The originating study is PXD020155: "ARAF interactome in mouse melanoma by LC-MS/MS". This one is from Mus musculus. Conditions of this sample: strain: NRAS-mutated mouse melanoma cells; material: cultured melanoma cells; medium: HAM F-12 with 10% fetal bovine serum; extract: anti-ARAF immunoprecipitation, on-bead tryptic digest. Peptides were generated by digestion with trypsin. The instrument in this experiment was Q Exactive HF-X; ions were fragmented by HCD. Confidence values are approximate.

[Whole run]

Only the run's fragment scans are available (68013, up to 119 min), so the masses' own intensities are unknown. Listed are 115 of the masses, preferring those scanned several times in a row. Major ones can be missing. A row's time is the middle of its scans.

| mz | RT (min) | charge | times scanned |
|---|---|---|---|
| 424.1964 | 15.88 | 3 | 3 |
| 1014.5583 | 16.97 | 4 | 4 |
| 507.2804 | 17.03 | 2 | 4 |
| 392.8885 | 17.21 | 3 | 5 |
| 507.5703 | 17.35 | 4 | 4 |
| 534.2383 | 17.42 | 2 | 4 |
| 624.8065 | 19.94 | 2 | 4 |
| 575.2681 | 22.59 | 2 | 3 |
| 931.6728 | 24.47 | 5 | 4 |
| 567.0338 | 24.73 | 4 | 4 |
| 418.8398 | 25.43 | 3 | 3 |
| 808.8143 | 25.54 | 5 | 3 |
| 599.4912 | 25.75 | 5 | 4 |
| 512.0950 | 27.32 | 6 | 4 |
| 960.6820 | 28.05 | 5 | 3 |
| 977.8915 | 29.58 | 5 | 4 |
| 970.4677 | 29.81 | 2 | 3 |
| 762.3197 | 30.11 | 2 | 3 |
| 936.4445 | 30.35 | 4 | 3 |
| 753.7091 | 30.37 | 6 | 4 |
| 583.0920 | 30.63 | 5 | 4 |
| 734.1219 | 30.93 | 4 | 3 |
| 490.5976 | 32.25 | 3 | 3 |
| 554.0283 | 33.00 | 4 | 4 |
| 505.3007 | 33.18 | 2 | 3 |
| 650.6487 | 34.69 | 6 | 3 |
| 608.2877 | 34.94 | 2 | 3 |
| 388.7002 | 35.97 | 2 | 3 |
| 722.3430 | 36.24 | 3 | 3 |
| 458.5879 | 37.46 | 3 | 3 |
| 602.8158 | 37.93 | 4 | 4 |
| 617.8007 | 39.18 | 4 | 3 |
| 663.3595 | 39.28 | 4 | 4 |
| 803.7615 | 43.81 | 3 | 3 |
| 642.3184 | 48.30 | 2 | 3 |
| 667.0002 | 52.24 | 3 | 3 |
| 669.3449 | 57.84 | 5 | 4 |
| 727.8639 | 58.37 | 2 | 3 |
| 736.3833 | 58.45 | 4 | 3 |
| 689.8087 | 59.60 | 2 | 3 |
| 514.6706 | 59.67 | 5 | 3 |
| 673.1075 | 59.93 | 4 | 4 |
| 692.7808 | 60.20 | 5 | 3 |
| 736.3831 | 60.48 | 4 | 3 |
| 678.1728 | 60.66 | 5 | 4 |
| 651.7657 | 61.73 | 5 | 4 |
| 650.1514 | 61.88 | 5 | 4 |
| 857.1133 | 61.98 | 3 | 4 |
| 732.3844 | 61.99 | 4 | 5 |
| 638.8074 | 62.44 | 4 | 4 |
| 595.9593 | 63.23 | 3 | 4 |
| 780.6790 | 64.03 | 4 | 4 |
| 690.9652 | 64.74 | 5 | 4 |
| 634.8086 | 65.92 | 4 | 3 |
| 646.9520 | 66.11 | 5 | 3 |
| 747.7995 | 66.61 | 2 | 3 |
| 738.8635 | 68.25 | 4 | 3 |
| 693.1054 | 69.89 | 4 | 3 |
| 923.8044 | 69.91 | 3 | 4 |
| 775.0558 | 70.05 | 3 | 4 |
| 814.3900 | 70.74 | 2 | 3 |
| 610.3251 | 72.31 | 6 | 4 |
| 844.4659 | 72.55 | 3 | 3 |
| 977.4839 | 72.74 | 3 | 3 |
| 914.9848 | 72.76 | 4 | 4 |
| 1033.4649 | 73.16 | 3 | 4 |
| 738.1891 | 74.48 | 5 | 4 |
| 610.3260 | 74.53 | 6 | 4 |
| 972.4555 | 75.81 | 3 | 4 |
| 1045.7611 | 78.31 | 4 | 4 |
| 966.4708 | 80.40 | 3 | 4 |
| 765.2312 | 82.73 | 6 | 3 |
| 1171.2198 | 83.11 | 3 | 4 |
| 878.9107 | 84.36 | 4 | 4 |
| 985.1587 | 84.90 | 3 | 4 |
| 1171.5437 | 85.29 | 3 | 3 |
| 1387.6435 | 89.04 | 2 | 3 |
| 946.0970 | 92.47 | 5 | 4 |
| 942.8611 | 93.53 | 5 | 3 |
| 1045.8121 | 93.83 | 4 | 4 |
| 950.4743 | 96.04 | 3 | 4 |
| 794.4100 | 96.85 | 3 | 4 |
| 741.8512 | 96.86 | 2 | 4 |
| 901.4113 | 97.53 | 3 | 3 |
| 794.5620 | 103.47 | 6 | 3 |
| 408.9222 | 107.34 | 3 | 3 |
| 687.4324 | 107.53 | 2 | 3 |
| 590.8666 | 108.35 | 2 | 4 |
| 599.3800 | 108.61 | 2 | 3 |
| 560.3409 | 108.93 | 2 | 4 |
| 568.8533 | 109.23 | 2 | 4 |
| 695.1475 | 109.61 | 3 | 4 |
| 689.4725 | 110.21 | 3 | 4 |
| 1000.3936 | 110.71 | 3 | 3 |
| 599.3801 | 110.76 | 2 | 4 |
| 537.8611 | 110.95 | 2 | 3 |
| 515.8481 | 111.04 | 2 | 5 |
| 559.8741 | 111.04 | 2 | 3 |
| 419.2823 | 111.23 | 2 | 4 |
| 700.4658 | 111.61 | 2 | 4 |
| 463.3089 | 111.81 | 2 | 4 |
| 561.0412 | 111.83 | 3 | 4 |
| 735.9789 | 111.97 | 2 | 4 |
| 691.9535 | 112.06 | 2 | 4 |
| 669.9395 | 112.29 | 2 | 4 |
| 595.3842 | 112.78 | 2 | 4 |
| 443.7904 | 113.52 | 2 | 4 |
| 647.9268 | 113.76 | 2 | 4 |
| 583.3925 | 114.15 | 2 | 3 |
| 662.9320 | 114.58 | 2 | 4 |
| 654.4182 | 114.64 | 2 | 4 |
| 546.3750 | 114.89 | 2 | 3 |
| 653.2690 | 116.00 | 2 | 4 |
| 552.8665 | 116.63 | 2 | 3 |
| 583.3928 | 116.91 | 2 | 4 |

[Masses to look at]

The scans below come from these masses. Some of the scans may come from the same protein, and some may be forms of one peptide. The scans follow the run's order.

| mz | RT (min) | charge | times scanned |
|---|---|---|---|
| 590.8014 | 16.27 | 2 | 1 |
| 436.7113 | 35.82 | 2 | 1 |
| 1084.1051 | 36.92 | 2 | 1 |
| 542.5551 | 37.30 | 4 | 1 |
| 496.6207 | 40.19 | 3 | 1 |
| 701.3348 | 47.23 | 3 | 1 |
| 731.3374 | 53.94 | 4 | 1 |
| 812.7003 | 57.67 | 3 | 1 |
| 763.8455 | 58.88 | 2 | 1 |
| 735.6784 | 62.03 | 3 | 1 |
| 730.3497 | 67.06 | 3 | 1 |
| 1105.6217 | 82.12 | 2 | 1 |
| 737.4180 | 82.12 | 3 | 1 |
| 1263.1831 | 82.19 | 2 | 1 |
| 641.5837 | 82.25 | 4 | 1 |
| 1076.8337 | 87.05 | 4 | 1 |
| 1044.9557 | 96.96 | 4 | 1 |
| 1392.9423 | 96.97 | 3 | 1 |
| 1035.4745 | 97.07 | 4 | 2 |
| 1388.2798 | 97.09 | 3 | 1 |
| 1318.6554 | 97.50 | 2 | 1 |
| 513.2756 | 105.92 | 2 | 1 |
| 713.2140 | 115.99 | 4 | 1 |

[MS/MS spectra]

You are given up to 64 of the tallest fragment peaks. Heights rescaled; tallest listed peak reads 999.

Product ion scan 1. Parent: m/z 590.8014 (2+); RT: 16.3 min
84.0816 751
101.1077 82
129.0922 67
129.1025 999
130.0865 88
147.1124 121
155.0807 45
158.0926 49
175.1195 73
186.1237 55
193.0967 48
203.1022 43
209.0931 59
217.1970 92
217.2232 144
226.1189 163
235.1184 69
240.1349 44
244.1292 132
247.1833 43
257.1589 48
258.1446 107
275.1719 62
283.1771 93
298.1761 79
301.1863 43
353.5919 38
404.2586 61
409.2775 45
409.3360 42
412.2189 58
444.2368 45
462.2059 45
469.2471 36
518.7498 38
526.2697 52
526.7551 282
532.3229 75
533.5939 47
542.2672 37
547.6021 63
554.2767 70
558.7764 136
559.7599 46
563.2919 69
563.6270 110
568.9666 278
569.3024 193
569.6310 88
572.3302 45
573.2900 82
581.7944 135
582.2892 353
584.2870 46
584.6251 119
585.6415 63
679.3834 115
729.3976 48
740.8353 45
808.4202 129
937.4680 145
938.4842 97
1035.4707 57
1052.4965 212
Peaks accounted for: 84.0816: imm K-NH3, 101.1077: a1+, 129.1025: y1-H2O+, 130.0865: y1-NH3+, 147.1124: y1+, 226.1189: b2-H2O+, 244.1292: b2+, 404.2586: y3+, 469.2471: y7++, 526.7551: y8++, 532.3229: y4+, 581.7944: parent-H2O++, 582.2892: parent-NH3++, 679.3834: y5+, 808.4202: y6+, 937.4680: y7+, 1035.4707: y8-NH3+, 1052.4965: y8+
Sequence: KDEEFQRTK (confidence 0.99)
Protein: Putative divalent cation/proton antiporter TMEM165 (Tmem165, P52875)

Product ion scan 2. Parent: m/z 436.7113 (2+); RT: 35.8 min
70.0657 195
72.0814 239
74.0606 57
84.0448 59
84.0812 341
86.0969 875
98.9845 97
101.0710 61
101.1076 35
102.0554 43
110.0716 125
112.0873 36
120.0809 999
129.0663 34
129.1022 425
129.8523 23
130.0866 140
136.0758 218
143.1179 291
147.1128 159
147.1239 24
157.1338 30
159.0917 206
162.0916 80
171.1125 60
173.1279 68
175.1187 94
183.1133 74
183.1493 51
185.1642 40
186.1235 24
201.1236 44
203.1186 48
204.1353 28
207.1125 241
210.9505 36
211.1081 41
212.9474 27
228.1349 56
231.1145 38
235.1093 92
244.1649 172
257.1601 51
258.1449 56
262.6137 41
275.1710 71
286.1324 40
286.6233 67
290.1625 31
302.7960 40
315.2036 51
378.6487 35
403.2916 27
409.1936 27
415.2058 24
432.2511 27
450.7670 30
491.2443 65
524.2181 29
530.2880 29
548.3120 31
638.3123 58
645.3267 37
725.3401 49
Peaks accounted for: 84.0448: imm E-H2O, 84.0812: imm K-NH3, 101.0710: imm Q, 101.1076: imm K, 102.0554: imm E, 120.0809: imm F, 129.1022: y1-H2O+, 130.0866: y1-NH3+, 147.1128: y1+, 207.1125: a2+, 235.1093: b2+, 257.1601: y2-H2O+, 258.1449: y2-NH3+, 275.1710: y2+, 491.2443: y4+, 638.3123: y5+, 725.3401: y6+
Sequence: FSFSEQK (confidence 0.98)
Protein: Transcription regulator protein BACH1 (Bach1, P97302)

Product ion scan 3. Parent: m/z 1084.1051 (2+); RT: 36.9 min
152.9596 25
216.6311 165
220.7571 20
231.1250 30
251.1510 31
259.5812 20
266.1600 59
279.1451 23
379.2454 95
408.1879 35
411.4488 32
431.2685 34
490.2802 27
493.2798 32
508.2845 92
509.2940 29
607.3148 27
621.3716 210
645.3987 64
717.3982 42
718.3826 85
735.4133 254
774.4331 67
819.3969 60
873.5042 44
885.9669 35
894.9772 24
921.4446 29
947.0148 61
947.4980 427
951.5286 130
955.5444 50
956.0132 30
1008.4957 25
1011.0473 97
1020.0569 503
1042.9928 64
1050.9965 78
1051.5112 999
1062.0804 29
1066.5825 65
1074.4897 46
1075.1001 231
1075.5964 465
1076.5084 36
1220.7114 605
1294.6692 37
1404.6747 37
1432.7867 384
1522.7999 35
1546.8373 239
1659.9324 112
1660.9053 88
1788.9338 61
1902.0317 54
Peaks accounted for: 251.1510: HL internal, 266.1600: b2+, 379.2454: b3+, 431.2685: y3+, 490.2802: b4-H2O+, 508.2845: b4+, 621.3716: b5+, 645.3987: y5+, 717.3982: b6-H2O+, 718.3826: b6-NH3+, 735.4133: b6+, 774.4331: y6+, 873.5042: y7+, 885.9669: y15-H2O++, 894.9772: y15++, 947.0148: b16++, 947.4980: b8+, 951.5286: y16++, 1011.0473: b17++, 1020.0569: y17++, 1075.1001: parent-H2O++, 1075.5964: parent-NH3++, 1220.7114: y10+, 1294.6692: b11+, 1432.7867: y12+, 1522.7999: b13+, 1546.8373: y13+, 1659.9324: y14+, 1788.9338: y15+, 1902.0317: y16+
Sequence: KHLEINPDHPIVETLRQK (confidence 0.98)
Protein: Heat shock protein HSP 90-beta (Hsp90ab1, P11499)

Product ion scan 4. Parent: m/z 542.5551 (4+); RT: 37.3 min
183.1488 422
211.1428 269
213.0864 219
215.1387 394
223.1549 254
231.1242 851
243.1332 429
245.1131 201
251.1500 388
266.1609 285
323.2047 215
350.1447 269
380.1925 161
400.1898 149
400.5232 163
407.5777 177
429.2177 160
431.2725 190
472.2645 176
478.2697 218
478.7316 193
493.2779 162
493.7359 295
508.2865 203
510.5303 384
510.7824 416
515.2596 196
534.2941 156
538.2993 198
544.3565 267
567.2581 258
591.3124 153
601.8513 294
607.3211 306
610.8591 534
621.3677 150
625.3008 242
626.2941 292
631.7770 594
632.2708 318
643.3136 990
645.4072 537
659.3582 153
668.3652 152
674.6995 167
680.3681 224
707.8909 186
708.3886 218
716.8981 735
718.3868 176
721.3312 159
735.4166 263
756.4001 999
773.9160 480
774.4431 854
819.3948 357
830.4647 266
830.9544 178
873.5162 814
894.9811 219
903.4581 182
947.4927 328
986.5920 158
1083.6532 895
Same neutral mass as scan 3, in a different charge state and at about the same time. Shared peaks include that scan's b5+, b6+, b8+, y3+, y5+, y6+, y7+ and y15++.
Peaks accounted for: 183.1488: PI-CO internal, 211.1428: PI internal, 213.0864: PD internal, 215.1387: TL internal, 223.1549: HL-CO internal, 243.1332: LE internal, 251.1500: HL internal, 266.1609: b2+, 323.2047: y5++, 350.1447: PDH internal, 380.1925: HLE internal, 407.5777: y10+++, 431.2725: y3+, 478.2697: y12+++, 493.2779: HLEI internal, 508.2865: b4+, 510.5303: y17++++, 510.7824: y17++++ iso1, 538.2993: parent-NH3++++, 544.3565: y4+, 591.3124: b10++, 601.8513: y10-H2O++, 610.8591: y10++, 621.3677: b5+, 645.4072: y5+, 659.3582: y11-H2O++, 668.3652: y11++, 680.3681: y17+++, 707.8909: y12-H2O++, 708.3886: y12-NH3++, 716.8981: y12++, 718.3868: b6-NH3+, 735.4166: b6+, 773.9160: y13++, 774.4431: y6+, 830.4647: y14++, 873.5162: y7+, 894.9811: y15++, 947.4927: b8+, 986.5920: y8+, 1083.6532: y9+
Sequence: KHLEINPDHPIVETLRQK (confidence 0.99)
Protein: Heat shock protein HSP 90-beta (Hsp90ab1, P11499)

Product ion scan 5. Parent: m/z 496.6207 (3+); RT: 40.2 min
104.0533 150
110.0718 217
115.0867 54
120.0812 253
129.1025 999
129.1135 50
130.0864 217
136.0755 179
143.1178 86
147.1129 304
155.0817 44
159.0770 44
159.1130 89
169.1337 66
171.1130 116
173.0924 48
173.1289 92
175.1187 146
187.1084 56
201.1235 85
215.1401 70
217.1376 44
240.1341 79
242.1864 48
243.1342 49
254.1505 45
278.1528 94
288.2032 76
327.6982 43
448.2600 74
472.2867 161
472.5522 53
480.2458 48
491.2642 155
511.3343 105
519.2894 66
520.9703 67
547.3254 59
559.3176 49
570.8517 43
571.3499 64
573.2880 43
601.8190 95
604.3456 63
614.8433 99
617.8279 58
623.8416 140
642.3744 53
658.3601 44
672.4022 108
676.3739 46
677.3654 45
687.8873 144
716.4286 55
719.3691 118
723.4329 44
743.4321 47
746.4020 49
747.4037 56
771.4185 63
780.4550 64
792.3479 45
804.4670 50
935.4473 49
Peaks accounted for: 104.0533: imm M, 129.1025: y1-H2O+, 130.0864: y1-NH3+, 147.1129: y1+, 242.1864: b2+, 278.1528: y2+, 448.2600: y4+, 547.3254: y5+, 559.3176: y10++, 614.8433: y11-H2O++, 623.8416: y11++, 658.3601: y6-H2O+, 676.3739: y6+, 687.8873: y12++, 804.4670: y7+
Sequence: LKEALEKEVGIMK (confidence 0.99)
Protein: Uveal autoantigen with coiled-coil domains and ankyrin repeats (Uaca, Q8CGB3)

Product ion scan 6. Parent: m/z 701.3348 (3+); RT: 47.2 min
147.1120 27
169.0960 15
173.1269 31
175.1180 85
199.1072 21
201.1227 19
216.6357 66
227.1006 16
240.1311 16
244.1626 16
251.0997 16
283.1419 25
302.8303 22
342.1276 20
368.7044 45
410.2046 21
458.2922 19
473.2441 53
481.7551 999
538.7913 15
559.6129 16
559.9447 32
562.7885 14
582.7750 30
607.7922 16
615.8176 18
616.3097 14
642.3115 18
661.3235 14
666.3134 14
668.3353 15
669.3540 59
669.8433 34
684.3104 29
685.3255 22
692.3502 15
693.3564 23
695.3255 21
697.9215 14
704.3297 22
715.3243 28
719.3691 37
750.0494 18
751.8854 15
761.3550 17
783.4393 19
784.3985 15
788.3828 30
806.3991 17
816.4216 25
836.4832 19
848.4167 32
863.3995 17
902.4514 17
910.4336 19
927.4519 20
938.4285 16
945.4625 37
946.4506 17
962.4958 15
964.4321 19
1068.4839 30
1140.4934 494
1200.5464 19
Peaks accounted for: 175.1180: y1+, 199.1072: PE-CO internal, 227.1006: PE internal, 283.1419: a2+, 342.1276: DPE internal, 368.7044: y5++, 473.2441: y7-NH3++, 481.7551: y7++, 559.6129: y13+++, 559.9447: y13+++ iso1, 582.7750: y9++, 695.3255: parent-H2O+++, 704.3297: y11++, 719.3691: y5-NH3+, 788.3828: PEYLRE internal, 848.4167: y6-NH3+, 910.4336: a7+, 938.4285: b7+, 945.4625: y7-NH3+, 962.4958: y7+, 964.4321: b15++, 1140.4934: b9+
Sequence: YFDRINESDPEYLRER (confidence 0.90)
Protein: Isoform 1 of Gamma-adducin (Add3, Q9QYB5-2) (or a close relative)

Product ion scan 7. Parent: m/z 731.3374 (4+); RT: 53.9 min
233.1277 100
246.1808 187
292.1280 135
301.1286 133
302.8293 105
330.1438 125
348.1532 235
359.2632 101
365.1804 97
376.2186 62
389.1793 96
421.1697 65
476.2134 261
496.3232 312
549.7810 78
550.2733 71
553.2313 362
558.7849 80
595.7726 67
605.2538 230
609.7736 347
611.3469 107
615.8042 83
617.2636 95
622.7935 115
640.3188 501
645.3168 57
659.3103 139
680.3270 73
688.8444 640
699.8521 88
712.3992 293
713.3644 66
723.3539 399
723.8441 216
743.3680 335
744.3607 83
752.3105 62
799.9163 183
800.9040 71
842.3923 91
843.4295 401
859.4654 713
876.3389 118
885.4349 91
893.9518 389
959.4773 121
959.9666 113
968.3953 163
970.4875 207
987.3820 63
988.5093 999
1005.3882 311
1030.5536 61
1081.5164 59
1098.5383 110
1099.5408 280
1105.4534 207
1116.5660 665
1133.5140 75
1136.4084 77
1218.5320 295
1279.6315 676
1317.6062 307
Peaks accounted for: 301.1286: b2+, 376.2186: y3+, 617.2636: b5+, 699.8521: y11++, 743.3680: y12++, 799.9163: y13++, 843.4295: y14++, 876.3389: b8+, 885.4349: y15-NH3++, 893.9518: y15++, 959.4773: y16++, 987.3820: b9-H2O+, 1005.3882: b9+, 1081.5164: y18++
Sequence: YHTSQSGDEMTSLSEYVSRMKETQK (confidence 0.90)
Protein: Heat shock protein HSP 90-beta (Hsp90ab1, P11499)

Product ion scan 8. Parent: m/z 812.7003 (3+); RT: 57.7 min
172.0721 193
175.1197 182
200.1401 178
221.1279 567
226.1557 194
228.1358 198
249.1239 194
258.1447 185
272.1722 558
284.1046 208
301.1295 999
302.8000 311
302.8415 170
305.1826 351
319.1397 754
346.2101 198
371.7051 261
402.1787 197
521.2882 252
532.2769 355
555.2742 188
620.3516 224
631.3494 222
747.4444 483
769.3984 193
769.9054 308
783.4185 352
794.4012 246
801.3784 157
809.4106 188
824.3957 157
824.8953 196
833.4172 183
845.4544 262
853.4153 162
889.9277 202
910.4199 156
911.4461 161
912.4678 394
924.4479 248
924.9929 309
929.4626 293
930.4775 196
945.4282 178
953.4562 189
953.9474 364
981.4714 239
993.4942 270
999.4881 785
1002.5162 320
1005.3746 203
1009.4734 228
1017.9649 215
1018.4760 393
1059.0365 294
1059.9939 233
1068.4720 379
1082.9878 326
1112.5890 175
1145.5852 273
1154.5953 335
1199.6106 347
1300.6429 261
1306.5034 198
Peaks accounted for: 301.1295: b2+, 402.1787: b3+, 521.2882: y4+, 620.3516: y5+, 783.4185: y6+, 910.4199: y16++, 912.4678: y7+, 981.4714: y8-H2O+, 999.4881: y8+, 1005.3746: b9+, 1017.9649: y18++, 1068.4720: y19++, 1112.5890: y9+, 1199.6106: y10+, 1300.6429: y11+, 1306.5034: b12-H2O+
Sequence: YHTSQSGDEMTSLSEYVSRMK (confidence 0.99)
Protein: Heat shock protein HSP 90-beta (Hsp90ab1, P11499)

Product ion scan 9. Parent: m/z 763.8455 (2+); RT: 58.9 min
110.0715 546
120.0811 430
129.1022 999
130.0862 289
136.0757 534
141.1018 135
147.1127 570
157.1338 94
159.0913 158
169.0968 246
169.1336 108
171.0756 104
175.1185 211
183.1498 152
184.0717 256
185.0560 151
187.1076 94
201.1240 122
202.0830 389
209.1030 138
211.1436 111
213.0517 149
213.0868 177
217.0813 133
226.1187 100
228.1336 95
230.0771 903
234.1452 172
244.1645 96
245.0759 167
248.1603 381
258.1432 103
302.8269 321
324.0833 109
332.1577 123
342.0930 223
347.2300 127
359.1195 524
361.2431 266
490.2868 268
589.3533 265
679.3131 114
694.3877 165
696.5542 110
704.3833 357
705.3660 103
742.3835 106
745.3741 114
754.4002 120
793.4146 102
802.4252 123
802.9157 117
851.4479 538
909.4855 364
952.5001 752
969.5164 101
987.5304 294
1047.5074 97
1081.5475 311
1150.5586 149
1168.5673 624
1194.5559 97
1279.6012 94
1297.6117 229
Peaks accounted for: 120.0811: imm F, 129.1022: y1-H2O+, 130.0862: y1-NH3+, 147.1127: y1+, 202.0830: a2+, 213.0517: b2-NH3+, 217.0813: ES internal, 230.0771: b2+, 245.0759: DE internal, 248.1603: y2+, 342.0930: b3-NH3+, 359.1195: b3+, 361.2431: y3+, 490.2868: y4+, 589.3533: y5+, 704.3833: y6+, 851.4479: y7+, 952.5001: y8+, 1081.5475: y9+, 1150.5586: y10-H2O+, 1168.5673: y10+, 1279.6012: y11-H2O+, 1297.6117: y11+
Sequence: NDESETFDVELTK (confidence 0.99)
Protein: Multiple PDZ domain protein (Mpdz, Q8VBX6)

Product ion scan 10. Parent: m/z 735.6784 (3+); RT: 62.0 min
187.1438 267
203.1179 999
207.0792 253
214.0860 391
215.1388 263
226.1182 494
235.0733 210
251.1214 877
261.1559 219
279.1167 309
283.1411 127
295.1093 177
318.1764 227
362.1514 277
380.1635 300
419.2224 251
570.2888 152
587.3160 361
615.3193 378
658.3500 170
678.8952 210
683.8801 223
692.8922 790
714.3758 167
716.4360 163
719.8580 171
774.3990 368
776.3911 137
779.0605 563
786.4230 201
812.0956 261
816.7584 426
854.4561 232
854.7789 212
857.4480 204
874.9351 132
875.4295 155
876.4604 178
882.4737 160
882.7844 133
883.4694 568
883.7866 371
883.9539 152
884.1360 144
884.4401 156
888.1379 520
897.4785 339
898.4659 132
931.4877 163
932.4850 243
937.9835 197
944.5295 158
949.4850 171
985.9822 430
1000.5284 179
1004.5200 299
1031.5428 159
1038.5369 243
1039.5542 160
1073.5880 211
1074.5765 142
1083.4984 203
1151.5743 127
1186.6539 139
Peaks accounted for: 207.0792: a2+, 235.0733: b2+, 658.3500: y11++, 714.3758: y12-NH3++, 716.4360: y6+, 944.5295: y8+, 985.9822: y17++, 1073.5880: y9+, 1186.6539: y10+
Sequence: M[Oxidation]SPDEGQEELEEVQAELKK (confidence 0.90)
Protein: Putative divalent cation/proton antiporter TMEM165 (Tmem165, P52875)

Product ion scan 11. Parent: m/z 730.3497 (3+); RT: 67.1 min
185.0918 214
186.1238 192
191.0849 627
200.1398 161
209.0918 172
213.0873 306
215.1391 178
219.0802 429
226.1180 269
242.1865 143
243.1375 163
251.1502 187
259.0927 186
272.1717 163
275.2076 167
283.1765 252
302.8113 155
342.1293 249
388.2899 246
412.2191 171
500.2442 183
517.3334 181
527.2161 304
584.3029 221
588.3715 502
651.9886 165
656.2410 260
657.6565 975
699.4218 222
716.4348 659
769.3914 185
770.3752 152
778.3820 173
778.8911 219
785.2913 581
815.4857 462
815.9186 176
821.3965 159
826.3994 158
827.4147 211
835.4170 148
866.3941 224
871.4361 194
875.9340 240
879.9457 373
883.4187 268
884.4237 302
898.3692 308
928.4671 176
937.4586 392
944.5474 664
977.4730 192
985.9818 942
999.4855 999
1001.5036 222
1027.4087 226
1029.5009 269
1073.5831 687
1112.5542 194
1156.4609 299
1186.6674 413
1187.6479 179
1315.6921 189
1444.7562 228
Relative to scan 10, the neutral mass is about 15.99 Da lighter. Recurring here: scan 10's y6+, y8+, y9+, y10+ and y17++. Moved by the same mass: scan 10's b2+ to 219.0802.
Peaks accounted for: 185.0918: SP internal, 191.0849: a2+, 213.0873: PD internal, 219.0802: b2+, 242.1865: LK internal, 259.0927: EE internal, 275.2076: y2+, 342.1293: PDE internal, 388.2899: y3+, 517.3334: y4+, 588.3715: y5+, 657.6565: y17+++, 716.4348: y6+, 815.4857: y7+, 871.4361: y15-NH3++, 879.9457: y15++, 937.4586: y16++, 944.5474: y8+, 977.4730: y17-NH3++, 985.9818: y17++, 1029.5009: y18++, 1073.5831: y9+, 1186.6674: y10+, 1315.6921: y11+, 1444.7562: y12+
Sequence: MSPDEGQEELEEVQAELKK (confidence 0.99)
Protein: Putative divalent cation/proton antiporter TMEM165 (Tmem165, P52875)

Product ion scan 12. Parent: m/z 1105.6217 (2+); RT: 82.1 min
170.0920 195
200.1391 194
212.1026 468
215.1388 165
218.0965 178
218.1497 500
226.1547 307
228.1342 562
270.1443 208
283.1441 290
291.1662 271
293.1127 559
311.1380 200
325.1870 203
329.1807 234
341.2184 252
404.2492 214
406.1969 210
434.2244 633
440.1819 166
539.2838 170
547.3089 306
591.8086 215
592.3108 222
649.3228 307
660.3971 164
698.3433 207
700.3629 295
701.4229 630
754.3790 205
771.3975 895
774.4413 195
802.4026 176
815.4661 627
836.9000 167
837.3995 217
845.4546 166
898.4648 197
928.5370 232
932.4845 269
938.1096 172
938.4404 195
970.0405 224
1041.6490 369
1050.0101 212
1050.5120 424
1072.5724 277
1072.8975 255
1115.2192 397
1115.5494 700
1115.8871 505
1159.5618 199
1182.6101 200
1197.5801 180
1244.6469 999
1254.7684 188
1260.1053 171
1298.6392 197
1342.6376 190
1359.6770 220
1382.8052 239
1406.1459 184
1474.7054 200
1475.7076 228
Peaks accounted for: 291.1662: y3+, 404.2492: y4+, 701.4229: y7+, 815.4661: y8+, 928.5370: y9+, 970.0405: y19++, 1041.6490: y10+, 1382.8052: y13+
Sequence: ASIPATSTVQNVLINPSLIGSK (confidence 0.90)
Protein: Transcription initiation factor TFIID subunit 9 (Taf9, Q8VI33)

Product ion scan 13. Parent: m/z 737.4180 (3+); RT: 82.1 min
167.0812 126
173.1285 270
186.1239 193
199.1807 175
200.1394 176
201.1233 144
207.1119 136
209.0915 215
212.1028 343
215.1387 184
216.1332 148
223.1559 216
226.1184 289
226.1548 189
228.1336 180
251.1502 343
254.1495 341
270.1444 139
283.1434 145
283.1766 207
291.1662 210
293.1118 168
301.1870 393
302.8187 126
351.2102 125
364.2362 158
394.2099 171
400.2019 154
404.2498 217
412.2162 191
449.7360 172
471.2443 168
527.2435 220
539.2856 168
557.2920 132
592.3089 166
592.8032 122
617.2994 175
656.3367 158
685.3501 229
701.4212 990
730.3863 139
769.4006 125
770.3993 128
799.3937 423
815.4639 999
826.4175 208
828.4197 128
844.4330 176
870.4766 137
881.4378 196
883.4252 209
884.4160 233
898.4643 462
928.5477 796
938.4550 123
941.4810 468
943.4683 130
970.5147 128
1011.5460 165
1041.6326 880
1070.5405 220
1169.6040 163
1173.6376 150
Same neutral mass as scan 12, at another charge and at about the same time. Recurring here: scan 12's y3+, y4+, y7+, y8+, y9+ and y10+.
Peaks accounted for: 216.1332: y2-H2O+, 254.1495: b3-H2O+, 270.1444: PAT internal, 291.1662: y3+, 351.2102: y7++, 404.2498: y4+, 412.2162: INPS internal, 557.2920: PATSTV internal, 701.4212: y7+, 815.4639: y8+, 928.5477: y9+, 1041.6326: y10+, 1070.5405: b11+, 1169.6040: b12+
Sequence: ASIPATSTVQNVLINPSLIGSK (confidence 0.90)
Protein: Transcription initiation factor TFIID subunit 9 (Taf9, Q8VI33)

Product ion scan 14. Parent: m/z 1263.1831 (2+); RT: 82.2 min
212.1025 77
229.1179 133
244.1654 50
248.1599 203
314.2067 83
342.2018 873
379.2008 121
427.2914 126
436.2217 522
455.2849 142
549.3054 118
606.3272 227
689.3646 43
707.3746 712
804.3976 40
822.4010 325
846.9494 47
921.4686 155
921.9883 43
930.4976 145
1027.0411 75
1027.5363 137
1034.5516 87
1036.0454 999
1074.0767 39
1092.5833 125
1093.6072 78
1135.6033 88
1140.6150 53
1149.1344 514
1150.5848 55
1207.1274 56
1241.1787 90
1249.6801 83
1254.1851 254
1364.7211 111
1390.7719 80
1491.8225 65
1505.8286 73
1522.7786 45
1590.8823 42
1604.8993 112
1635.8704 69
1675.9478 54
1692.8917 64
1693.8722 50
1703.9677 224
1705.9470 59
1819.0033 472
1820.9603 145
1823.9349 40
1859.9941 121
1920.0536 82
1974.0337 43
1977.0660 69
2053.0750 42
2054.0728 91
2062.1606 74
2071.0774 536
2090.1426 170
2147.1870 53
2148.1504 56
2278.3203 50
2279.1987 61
Peaks accounted for: 212.1025: PN internal, 229.1179: b2+, 248.1599: y2+, 314.2067: a3+, 342.2018: b3+, 379.2008: y3+, 427.2914: a4+, 436.2217: y4+, 455.2849: b4+, 549.3054: y5+, 606.3272: y6+, 689.3646: y7-H2O+, 707.3746: y7+, 804.3976: y8-H2O+, 822.4010: y8+, 921.4686: y9+, 921.9883: y17-NH3++, 930.4976: y17++, 1027.0411: y19-H2O++, 1027.5363: y19-NH3++, 1034.5516: y10+, 1036.0454: y19++, 1074.0767: b20++, 1092.5833: y20++, 1135.6033: y11+, 1140.6150: y21-NH3++, 1149.1344: y21++, 1254.1851: parent-H2O++, 1390.7719: b12+, 1491.8225: b13+, 1505.8286: y14+, 1604.8993: b14+, 1703.9677: b15+, 1819.0033: b16+, 1859.9941: y17+, 1920.0536: b17+, 1974.0337: y18+, 1977.0660: b18+, 2053.0750: y19-H2O+, 2054.0728: y19-NH3+, 2062.1606: a19+, 2071.0774: y19+, 2090.1426: b19+, 2147.1870: b20+
Sequence: IDIIPNPQERTLTLVDTGIGMTK (confidence 0.99)
Protein: Heat shock protein HSP 90-beta (Hsp90ab1, P11499)

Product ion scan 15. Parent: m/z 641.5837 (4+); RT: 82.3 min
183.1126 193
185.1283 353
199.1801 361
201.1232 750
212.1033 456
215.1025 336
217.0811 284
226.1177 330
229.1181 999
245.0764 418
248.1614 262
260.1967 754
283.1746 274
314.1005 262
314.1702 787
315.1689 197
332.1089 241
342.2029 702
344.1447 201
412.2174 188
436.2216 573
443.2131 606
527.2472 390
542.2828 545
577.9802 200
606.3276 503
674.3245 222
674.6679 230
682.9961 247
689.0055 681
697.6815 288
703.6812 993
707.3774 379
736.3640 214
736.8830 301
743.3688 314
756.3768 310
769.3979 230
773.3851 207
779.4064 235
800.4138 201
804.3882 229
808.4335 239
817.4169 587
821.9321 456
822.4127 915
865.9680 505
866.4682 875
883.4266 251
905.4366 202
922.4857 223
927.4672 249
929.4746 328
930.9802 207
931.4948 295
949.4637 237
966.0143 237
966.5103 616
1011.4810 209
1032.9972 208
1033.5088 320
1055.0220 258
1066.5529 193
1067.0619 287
Against scan 14, this peptide measures about 37.95 Da heavier. Recurring here: scan 14's b2+, b3+, y2+, y4+, y6+, y7+ and y8+. Shifted by that mass, divided by the ion's charge: scan 14's y17++ to 949.4637, y19++ to 1055.0220.
Peaks accounted for: 201.1232: a2+, 229.1181: b2+, 248.1614: y2+, 342.2029: b3+, 436.2216: y4+, 606.3276: y6+, 703.6812: y19+++, 707.3774: y7+, 756.3768: b13-H2O++, 804.3882: y8-H2O+, 817.4169: y22+++, 821.9321: b14++, 822.4127: y8+, 949.4637: y17++, 1055.0220: y19++
Sequence: IDIIPNPQERTLTLVDTGIGMTK with a calcium ion in place of two protons (+37.947 Da); the site is not settled (confidence 0.90)
Protein: Heat shock protein HSP 90-beta (Hsp90ab1, P11499)

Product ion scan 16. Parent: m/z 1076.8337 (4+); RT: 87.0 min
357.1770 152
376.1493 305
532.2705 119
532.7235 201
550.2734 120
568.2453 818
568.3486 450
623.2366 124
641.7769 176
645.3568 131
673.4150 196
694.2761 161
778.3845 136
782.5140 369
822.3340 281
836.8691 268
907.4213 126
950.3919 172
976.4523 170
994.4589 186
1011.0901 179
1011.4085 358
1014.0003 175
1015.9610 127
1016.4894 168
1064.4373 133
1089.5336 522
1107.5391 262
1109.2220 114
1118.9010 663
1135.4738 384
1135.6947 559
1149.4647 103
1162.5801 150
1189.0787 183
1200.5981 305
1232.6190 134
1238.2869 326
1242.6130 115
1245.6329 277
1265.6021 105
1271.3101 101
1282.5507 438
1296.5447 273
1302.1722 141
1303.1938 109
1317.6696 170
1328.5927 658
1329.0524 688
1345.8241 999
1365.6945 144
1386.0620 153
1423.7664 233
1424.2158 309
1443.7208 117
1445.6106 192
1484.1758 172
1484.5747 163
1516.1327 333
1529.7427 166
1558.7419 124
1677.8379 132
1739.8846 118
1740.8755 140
Peaks accounted for: 357.1770: IQD internal, 532.2705: b5-H2O+, 550.2734: b5+, 568.3486: y11++, 673.4150: y13++, 778.3845: b7+, 782.5140: y7+, 907.4213: b8+, 976.4523: b9-H2O+, 994.4589: b9+, 1089.5336: b10-H2O+, 1107.5391: b10+, 1135.6947: y11+, 1189.0787: b22++, 1245.6329: b23++, 1302.1722: b24++, 1317.6696: b12+, 1345.8241: y13+, 1529.7427: b14+
Sequence: NAQHVEVESIPLPDMPHAPSNILIQDIPLPGAQPPSILKK (confidence 0.90)
Protein: WW domain-binding protein 11 (Wbp11, Q923D5)

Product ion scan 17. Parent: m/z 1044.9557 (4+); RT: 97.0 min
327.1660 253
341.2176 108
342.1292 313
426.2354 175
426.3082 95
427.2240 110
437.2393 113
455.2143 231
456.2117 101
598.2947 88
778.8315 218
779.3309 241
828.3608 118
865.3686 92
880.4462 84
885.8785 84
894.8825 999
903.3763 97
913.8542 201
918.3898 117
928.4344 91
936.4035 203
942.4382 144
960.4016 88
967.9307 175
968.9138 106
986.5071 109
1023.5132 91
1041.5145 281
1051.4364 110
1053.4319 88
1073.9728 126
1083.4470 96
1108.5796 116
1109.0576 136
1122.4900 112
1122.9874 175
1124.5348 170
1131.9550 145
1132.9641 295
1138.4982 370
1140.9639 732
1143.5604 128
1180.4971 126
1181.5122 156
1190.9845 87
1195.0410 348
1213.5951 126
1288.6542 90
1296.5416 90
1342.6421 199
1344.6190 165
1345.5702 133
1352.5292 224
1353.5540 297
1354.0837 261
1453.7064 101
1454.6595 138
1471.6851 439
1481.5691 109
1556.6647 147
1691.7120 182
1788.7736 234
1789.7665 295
Peaks accounted for: 327.1660: PSAA internal, 341.2176: b4+, 426.2354: PSAAV internal, 437.2393: PPLE internal, 865.3686: y7+, 885.8785: y16-H2O++, 894.8825: y16++, 918.3898: y8-H2O+, 936.4035: y8+, 942.4382: b9+, 1023.5132: b10-H2O+, 1041.5145: b10+, 1051.4364: y9+, 1083.4470: y19-H2O++, 1124.5348: b11-H2O+, 1131.9550: y20-H2O++, 1140.9639: y20++, 1180.4971: y10+, 1181.5122: y21-H2O++, 1213.5951: b12+, 1296.5416: y24-NH3++, 1342.6421: b13+, 1352.5292: y12+, 1353.5540: y25++, 1471.6851: b14+, 1481.5691: y13+, 1691.7120: y15+, 1788.7736: y16+, 1789.7665: y16+ iso1
Sequence: LGLGIDEDEVTAEEPSAAVPDEIPPLEGDEDASRMEEVD with a calcium ion in place of two protons (+37.947 Da); the site is not settled (confidence 0.40) or anything else (confidence 0.60)
Protein: Heat shock protein HSP 90-beta (Hsp90ab1, P11499), if the peptide is right

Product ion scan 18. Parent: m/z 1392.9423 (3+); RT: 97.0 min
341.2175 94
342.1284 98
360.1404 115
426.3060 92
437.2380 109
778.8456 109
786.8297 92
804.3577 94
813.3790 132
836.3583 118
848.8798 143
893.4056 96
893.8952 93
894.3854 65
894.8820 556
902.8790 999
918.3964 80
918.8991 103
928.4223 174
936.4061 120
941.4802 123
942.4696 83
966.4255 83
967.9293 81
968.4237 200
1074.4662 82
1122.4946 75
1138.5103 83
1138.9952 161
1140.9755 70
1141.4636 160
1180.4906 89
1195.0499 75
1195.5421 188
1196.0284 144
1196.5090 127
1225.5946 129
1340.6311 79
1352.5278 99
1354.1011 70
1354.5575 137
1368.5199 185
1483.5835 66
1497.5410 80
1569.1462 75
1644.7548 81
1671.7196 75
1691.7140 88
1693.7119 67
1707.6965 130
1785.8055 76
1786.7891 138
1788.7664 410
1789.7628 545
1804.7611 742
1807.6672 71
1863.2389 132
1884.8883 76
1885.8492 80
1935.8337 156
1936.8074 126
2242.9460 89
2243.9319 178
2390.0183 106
Peaks accounted for: 341.2175: b4+, 342.1284: PDE internal, 437.2380: EIPP internal, 894.8820: y16++, 918.3964: y8-H2O+, 936.4061: y8+, 1180.4906: y10+, 1352.5278: y12+, 1691.7140: y15+, 1693.7119: b16+, 1788.7664: y16+, 1789.7628: y16+ iso1, 1804.7611: y33++, 2242.9460: y20+, 2243.9319: y20+ iso1
Sequence: LGLGIDEDEVTAEEPSAAVPDEIPPLEGDEDASRMEEVD plus a calcium ion in place of two protons (+37.947 Da), site not determined (confidence 0.40) or anything else (confidence 0.60)
Protein: Heat shock protein HSP 90-beta (Hsp90ab1, P11499), if the peptide is right

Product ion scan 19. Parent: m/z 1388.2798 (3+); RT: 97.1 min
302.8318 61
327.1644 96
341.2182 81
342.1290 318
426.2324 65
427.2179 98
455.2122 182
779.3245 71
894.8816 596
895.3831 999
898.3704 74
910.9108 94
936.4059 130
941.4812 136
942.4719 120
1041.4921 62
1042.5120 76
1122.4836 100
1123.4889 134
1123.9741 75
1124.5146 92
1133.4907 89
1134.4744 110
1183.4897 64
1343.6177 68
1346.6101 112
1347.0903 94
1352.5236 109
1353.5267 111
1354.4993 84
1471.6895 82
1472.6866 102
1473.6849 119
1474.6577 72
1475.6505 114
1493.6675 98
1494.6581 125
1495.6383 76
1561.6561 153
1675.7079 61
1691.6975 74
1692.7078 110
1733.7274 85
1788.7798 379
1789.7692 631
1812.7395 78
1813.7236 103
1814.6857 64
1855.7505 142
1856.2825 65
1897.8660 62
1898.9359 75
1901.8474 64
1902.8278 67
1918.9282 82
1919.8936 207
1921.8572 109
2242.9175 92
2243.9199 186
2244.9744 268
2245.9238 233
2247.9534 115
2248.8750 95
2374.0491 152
Peaks accounted for: 327.1644: PSAA internal, 341.2182: b4+, 426.2324: PSAAV internal, 894.8816: y16++, 895.3831: y16++ iso1, 936.4059: y8+, 1041.4921: b10+, 1183.4897: y21++, 1352.5236: y12+, 1353.5267: y12+ iso1, 1471.6895: b14+, 1472.6866: b14+ iso1, 1473.6849: b14+ iso2, 1475.6505: y27++, 1561.6561: y29++, 1675.7079: y31++, 1691.6975: y15+, 1692.7078: y15+ iso1, 1788.7798: y16+, 1789.7692: y16+ iso1, 1901.8474: y17+, 1902.8278: y35-H2O++, 2248.8750: y20-H2O+
Sequence: LGLGIDEDEVTAEEPSAAVPDEIPPLEGDEDASRMEEVD with an aluminium ion in place of three protons (+23.958 Da) (unlocalised) (confidence 0.40) or anything else (confidence 0.60)
Protein: Heat shock protein HSP 90-beta (Hsp90ab1, P11499), if the peptide is right

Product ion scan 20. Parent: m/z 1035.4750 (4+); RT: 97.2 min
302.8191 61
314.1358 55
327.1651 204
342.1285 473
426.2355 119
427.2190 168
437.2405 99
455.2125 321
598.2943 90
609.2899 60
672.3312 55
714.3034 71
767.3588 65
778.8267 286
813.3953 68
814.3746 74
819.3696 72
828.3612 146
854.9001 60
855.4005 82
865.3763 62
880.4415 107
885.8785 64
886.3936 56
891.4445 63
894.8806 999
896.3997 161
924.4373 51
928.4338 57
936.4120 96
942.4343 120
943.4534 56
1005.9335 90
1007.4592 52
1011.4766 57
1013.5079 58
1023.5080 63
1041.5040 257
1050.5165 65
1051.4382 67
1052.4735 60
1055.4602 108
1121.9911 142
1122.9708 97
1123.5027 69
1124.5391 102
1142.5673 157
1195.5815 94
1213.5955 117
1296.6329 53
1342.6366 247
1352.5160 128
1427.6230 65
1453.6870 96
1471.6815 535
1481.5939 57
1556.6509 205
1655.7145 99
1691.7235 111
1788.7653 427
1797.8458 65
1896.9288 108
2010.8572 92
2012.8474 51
Peaks accounted for: 314.1358: EPS internal, 327.1651: PSAA internal, 342.1285: PDE internal, 426.2355: PSAAV internal, 437.2405: EIPP internal, 455.2125: PDEI internal, 609.2899: PPLEGD internal, 813.3953: b8+, 865.3763: y7+, 885.8785: y16-H2O++, 894.8806: y16++, 924.4373: b9-H2O+, 936.4120: y8+, 942.4343: b9+, 1023.5080: b10-H2O+, 1041.5040: b10+, 1051.4382: y9+, 1121.9911: y20++, 1124.5391: b11-H2O+, 1142.5673: b11+, 1195.5815: b12-H2O+, 1213.5955: b12+, 1342.6366: b13+, 1352.5160: y12+, 1453.6870: b14-H2O+, 1471.6815: b14+, 1481.5939: y13+, 1691.7235: y15+, 1788.7653: y16+, 1797.8458: b18+, 1896.9288: b19+, 2012.8474: y18-H2O+
Sequence: LGLGIDEDEVTAEEPSAAVPDEIPPLEGDEDASRMEEVD (confidence 0.90)
Protein: Heat shock protein HSP 90-beta (Hsp90ab1, P11499)

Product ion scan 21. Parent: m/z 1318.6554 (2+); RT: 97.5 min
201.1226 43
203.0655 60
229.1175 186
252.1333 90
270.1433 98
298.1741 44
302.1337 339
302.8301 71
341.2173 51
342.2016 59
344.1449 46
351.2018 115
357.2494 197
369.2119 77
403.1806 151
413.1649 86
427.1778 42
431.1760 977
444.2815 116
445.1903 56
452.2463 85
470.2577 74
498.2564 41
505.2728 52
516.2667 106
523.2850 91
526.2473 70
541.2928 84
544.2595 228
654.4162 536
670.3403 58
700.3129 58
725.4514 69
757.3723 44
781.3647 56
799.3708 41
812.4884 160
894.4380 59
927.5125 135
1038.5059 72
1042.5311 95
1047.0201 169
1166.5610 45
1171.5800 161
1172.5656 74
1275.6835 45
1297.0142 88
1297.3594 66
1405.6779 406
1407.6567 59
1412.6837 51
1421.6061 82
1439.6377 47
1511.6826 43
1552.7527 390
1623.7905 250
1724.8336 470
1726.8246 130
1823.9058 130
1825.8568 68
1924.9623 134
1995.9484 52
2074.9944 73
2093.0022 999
Peaks accounted for: 201.1226: TV internal, 203.0655: b2+, 229.1175: VE internal, 252.1333: PAT-H2O internal, 270.1433: PAT internal, 298.1741: PLS internal, 302.1337: b3+, 342.2016: VEI internal, 344.1449: DVE internal, 357.2494: y3+, 369.2119: PATV internal, 403.1806: a4+, 413.1649: b4-H2O+, 431.1760: b4+, 444.2815: y4+, 470.2577: PATVT internal, 516.2667: a5+, 526.2473: b5-H2O+, 541.2928: PATVTA internal, 544.2595: b5+, 654.4162: y6+, 725.4514: y7+, 812.4884: y8+, 927.5125: y9+, 1038.5059: y20-NH3++, 1042.5311: y10+, 1047.0201: y20++, 1171.5800: y11+, 1405.6779: y13+, 1552.7527: y14+, 1623.7905: y15+, 1724.8336: y16+, 1823.9058: y17+, 1924.9623: y18+
Sequence: SDVEIPATVTAFSFEDDSAPLSPLK (confidence 0.99)
Protein: Isoform 1 of Gamma-adducin (Add3, Q9QYB5-2) (or a close relative)

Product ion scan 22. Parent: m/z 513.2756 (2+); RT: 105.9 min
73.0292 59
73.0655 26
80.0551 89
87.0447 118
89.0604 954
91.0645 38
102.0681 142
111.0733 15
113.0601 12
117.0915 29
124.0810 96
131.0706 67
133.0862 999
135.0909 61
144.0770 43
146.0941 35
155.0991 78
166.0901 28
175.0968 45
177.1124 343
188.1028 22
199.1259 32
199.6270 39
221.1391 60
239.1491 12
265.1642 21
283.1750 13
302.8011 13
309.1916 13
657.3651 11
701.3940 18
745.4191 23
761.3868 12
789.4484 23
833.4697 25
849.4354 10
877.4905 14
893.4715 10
Peaks accounted for: -
Sequence: not identified

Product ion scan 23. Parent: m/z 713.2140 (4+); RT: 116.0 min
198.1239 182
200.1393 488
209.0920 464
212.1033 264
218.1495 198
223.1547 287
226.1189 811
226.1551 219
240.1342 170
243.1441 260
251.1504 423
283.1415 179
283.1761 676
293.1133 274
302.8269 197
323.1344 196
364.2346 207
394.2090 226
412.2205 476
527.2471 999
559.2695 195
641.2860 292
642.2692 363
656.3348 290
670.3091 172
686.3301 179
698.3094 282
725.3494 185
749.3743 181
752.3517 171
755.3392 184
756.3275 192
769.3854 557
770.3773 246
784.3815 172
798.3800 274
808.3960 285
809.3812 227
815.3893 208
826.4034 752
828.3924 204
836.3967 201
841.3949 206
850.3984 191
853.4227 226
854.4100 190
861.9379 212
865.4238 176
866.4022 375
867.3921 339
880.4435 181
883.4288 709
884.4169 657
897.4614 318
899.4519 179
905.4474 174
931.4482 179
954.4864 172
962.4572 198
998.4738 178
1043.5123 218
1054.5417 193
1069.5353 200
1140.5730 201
Peaks accounted for: -
Sequence: unidentified

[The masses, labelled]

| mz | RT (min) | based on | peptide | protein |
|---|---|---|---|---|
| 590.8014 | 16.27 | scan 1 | KDEEFQRTK | Tmem165 |
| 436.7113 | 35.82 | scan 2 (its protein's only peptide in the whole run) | FSFSEQK | Bach1 (rests on one peptide) |
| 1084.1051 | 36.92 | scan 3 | KHLEINPDHPIVETLRQK | Hsp90ab1 |
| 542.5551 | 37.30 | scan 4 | KHLEINPDHPIVETLRQK | Hsp90ab1 |
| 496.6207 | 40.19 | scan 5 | LKEALEKEVGIMK | Uaca |
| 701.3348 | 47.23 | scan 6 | YFDRINESDPEYLRER | Add3 (or a close relative) |
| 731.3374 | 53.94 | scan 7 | YHTSQSGDEMTSLSEYVSRMKETQK | Hsp90ab1 |
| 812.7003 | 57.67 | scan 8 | YHTSQSGDEMTSLSEYVSRMK | Hsp90ab1 |
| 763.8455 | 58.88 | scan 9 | NDESETFDVELTK | Mpdz |
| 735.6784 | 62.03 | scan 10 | M[Oxidation]SPDEGQEELEEVQAELKK | Tmem165 |
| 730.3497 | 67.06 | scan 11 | MSPDEGQEELEEVQAELKK | Tmem165 |
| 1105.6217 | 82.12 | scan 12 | ASIPATSTVQNVLINPSLIGSK | Taf9 |
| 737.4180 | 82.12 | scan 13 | ASIPATSTVQNVLINPSLIGSK | Taf9 |
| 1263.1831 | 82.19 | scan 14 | IDIIPNPQERTLTLVDTGIGMTK | Hsp90ab1 |
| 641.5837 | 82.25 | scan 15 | IDIIPNPQERTLTLVDTGIGMTK with a calcium ion in place of two protons (+37.947 Da); the site is not settled | Hsp90ab1 |
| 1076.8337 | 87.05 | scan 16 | NAQHVEVESIPLPDMPHAPSNILIQDIPLPGAQPPSILKK | Wbp11 |
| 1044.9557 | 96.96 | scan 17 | LGLGIDEDEVTAEEPSAAVPDEIPPLEGDEDASRMEEVD with a calcium ion in place of two protons (+37.947 Da) (unlocalised) (only a guess) | Hsp90ab1, if the peptide is right |
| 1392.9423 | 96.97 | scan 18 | LGLGIDEDEVTAEEPSAAVPDEIPPLEGDEDASRMEEVD and a calcium ion in place of two protons (+37.947 Da), position not fixed by the fragments (only a guess) | Hsp90ab1, if the peptide is right |
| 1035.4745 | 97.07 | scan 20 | LGLGIDEDEVTAEEPSAAVPDEIPPLEGDEDASRMEEVD | Hsp90ab1 |
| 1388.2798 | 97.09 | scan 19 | LGLGIDEDEVTAEEPSAAVPDEIPPLEGDEDASRMEEVD and an aluminium ion in place of three protons (+23.958 Da), position not fixed by the fragments (only a guess) | Hsp90ab1, if the peptide is right |
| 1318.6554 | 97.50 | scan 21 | SDVEIPATVTAFSFEDDSAPLSPLK | Add3 (or a close relative) |
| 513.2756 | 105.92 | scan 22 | unknown | - |
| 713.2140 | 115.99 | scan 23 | unknown | - |

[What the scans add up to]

- Scans 1, 10 and 11: 2 peptides of Putative divalent cation/proton antiporter TMEM165 (Tmem165, P52875). These scans cover residues 181-208 of its 323 residues.
- Scans 3, 4, 7, 8, 14, 15 and 20: 5 peptides of Heat shock protein HSP 90-beta (Hsp90ab1, P11499). These scans cover residues 73-95, 457-481, 624-641 and 686-724 of its 724 residues. Scans 17, 18 and 19 may belong here too.
- Scans 6 and 21: 2 peptides of Isoform 1 of Gamma-adducin (Add3, Q9QYB5-2). These scans cover residues 24-39 and 402-426 of its 674 residues. Each could also come from a close relative.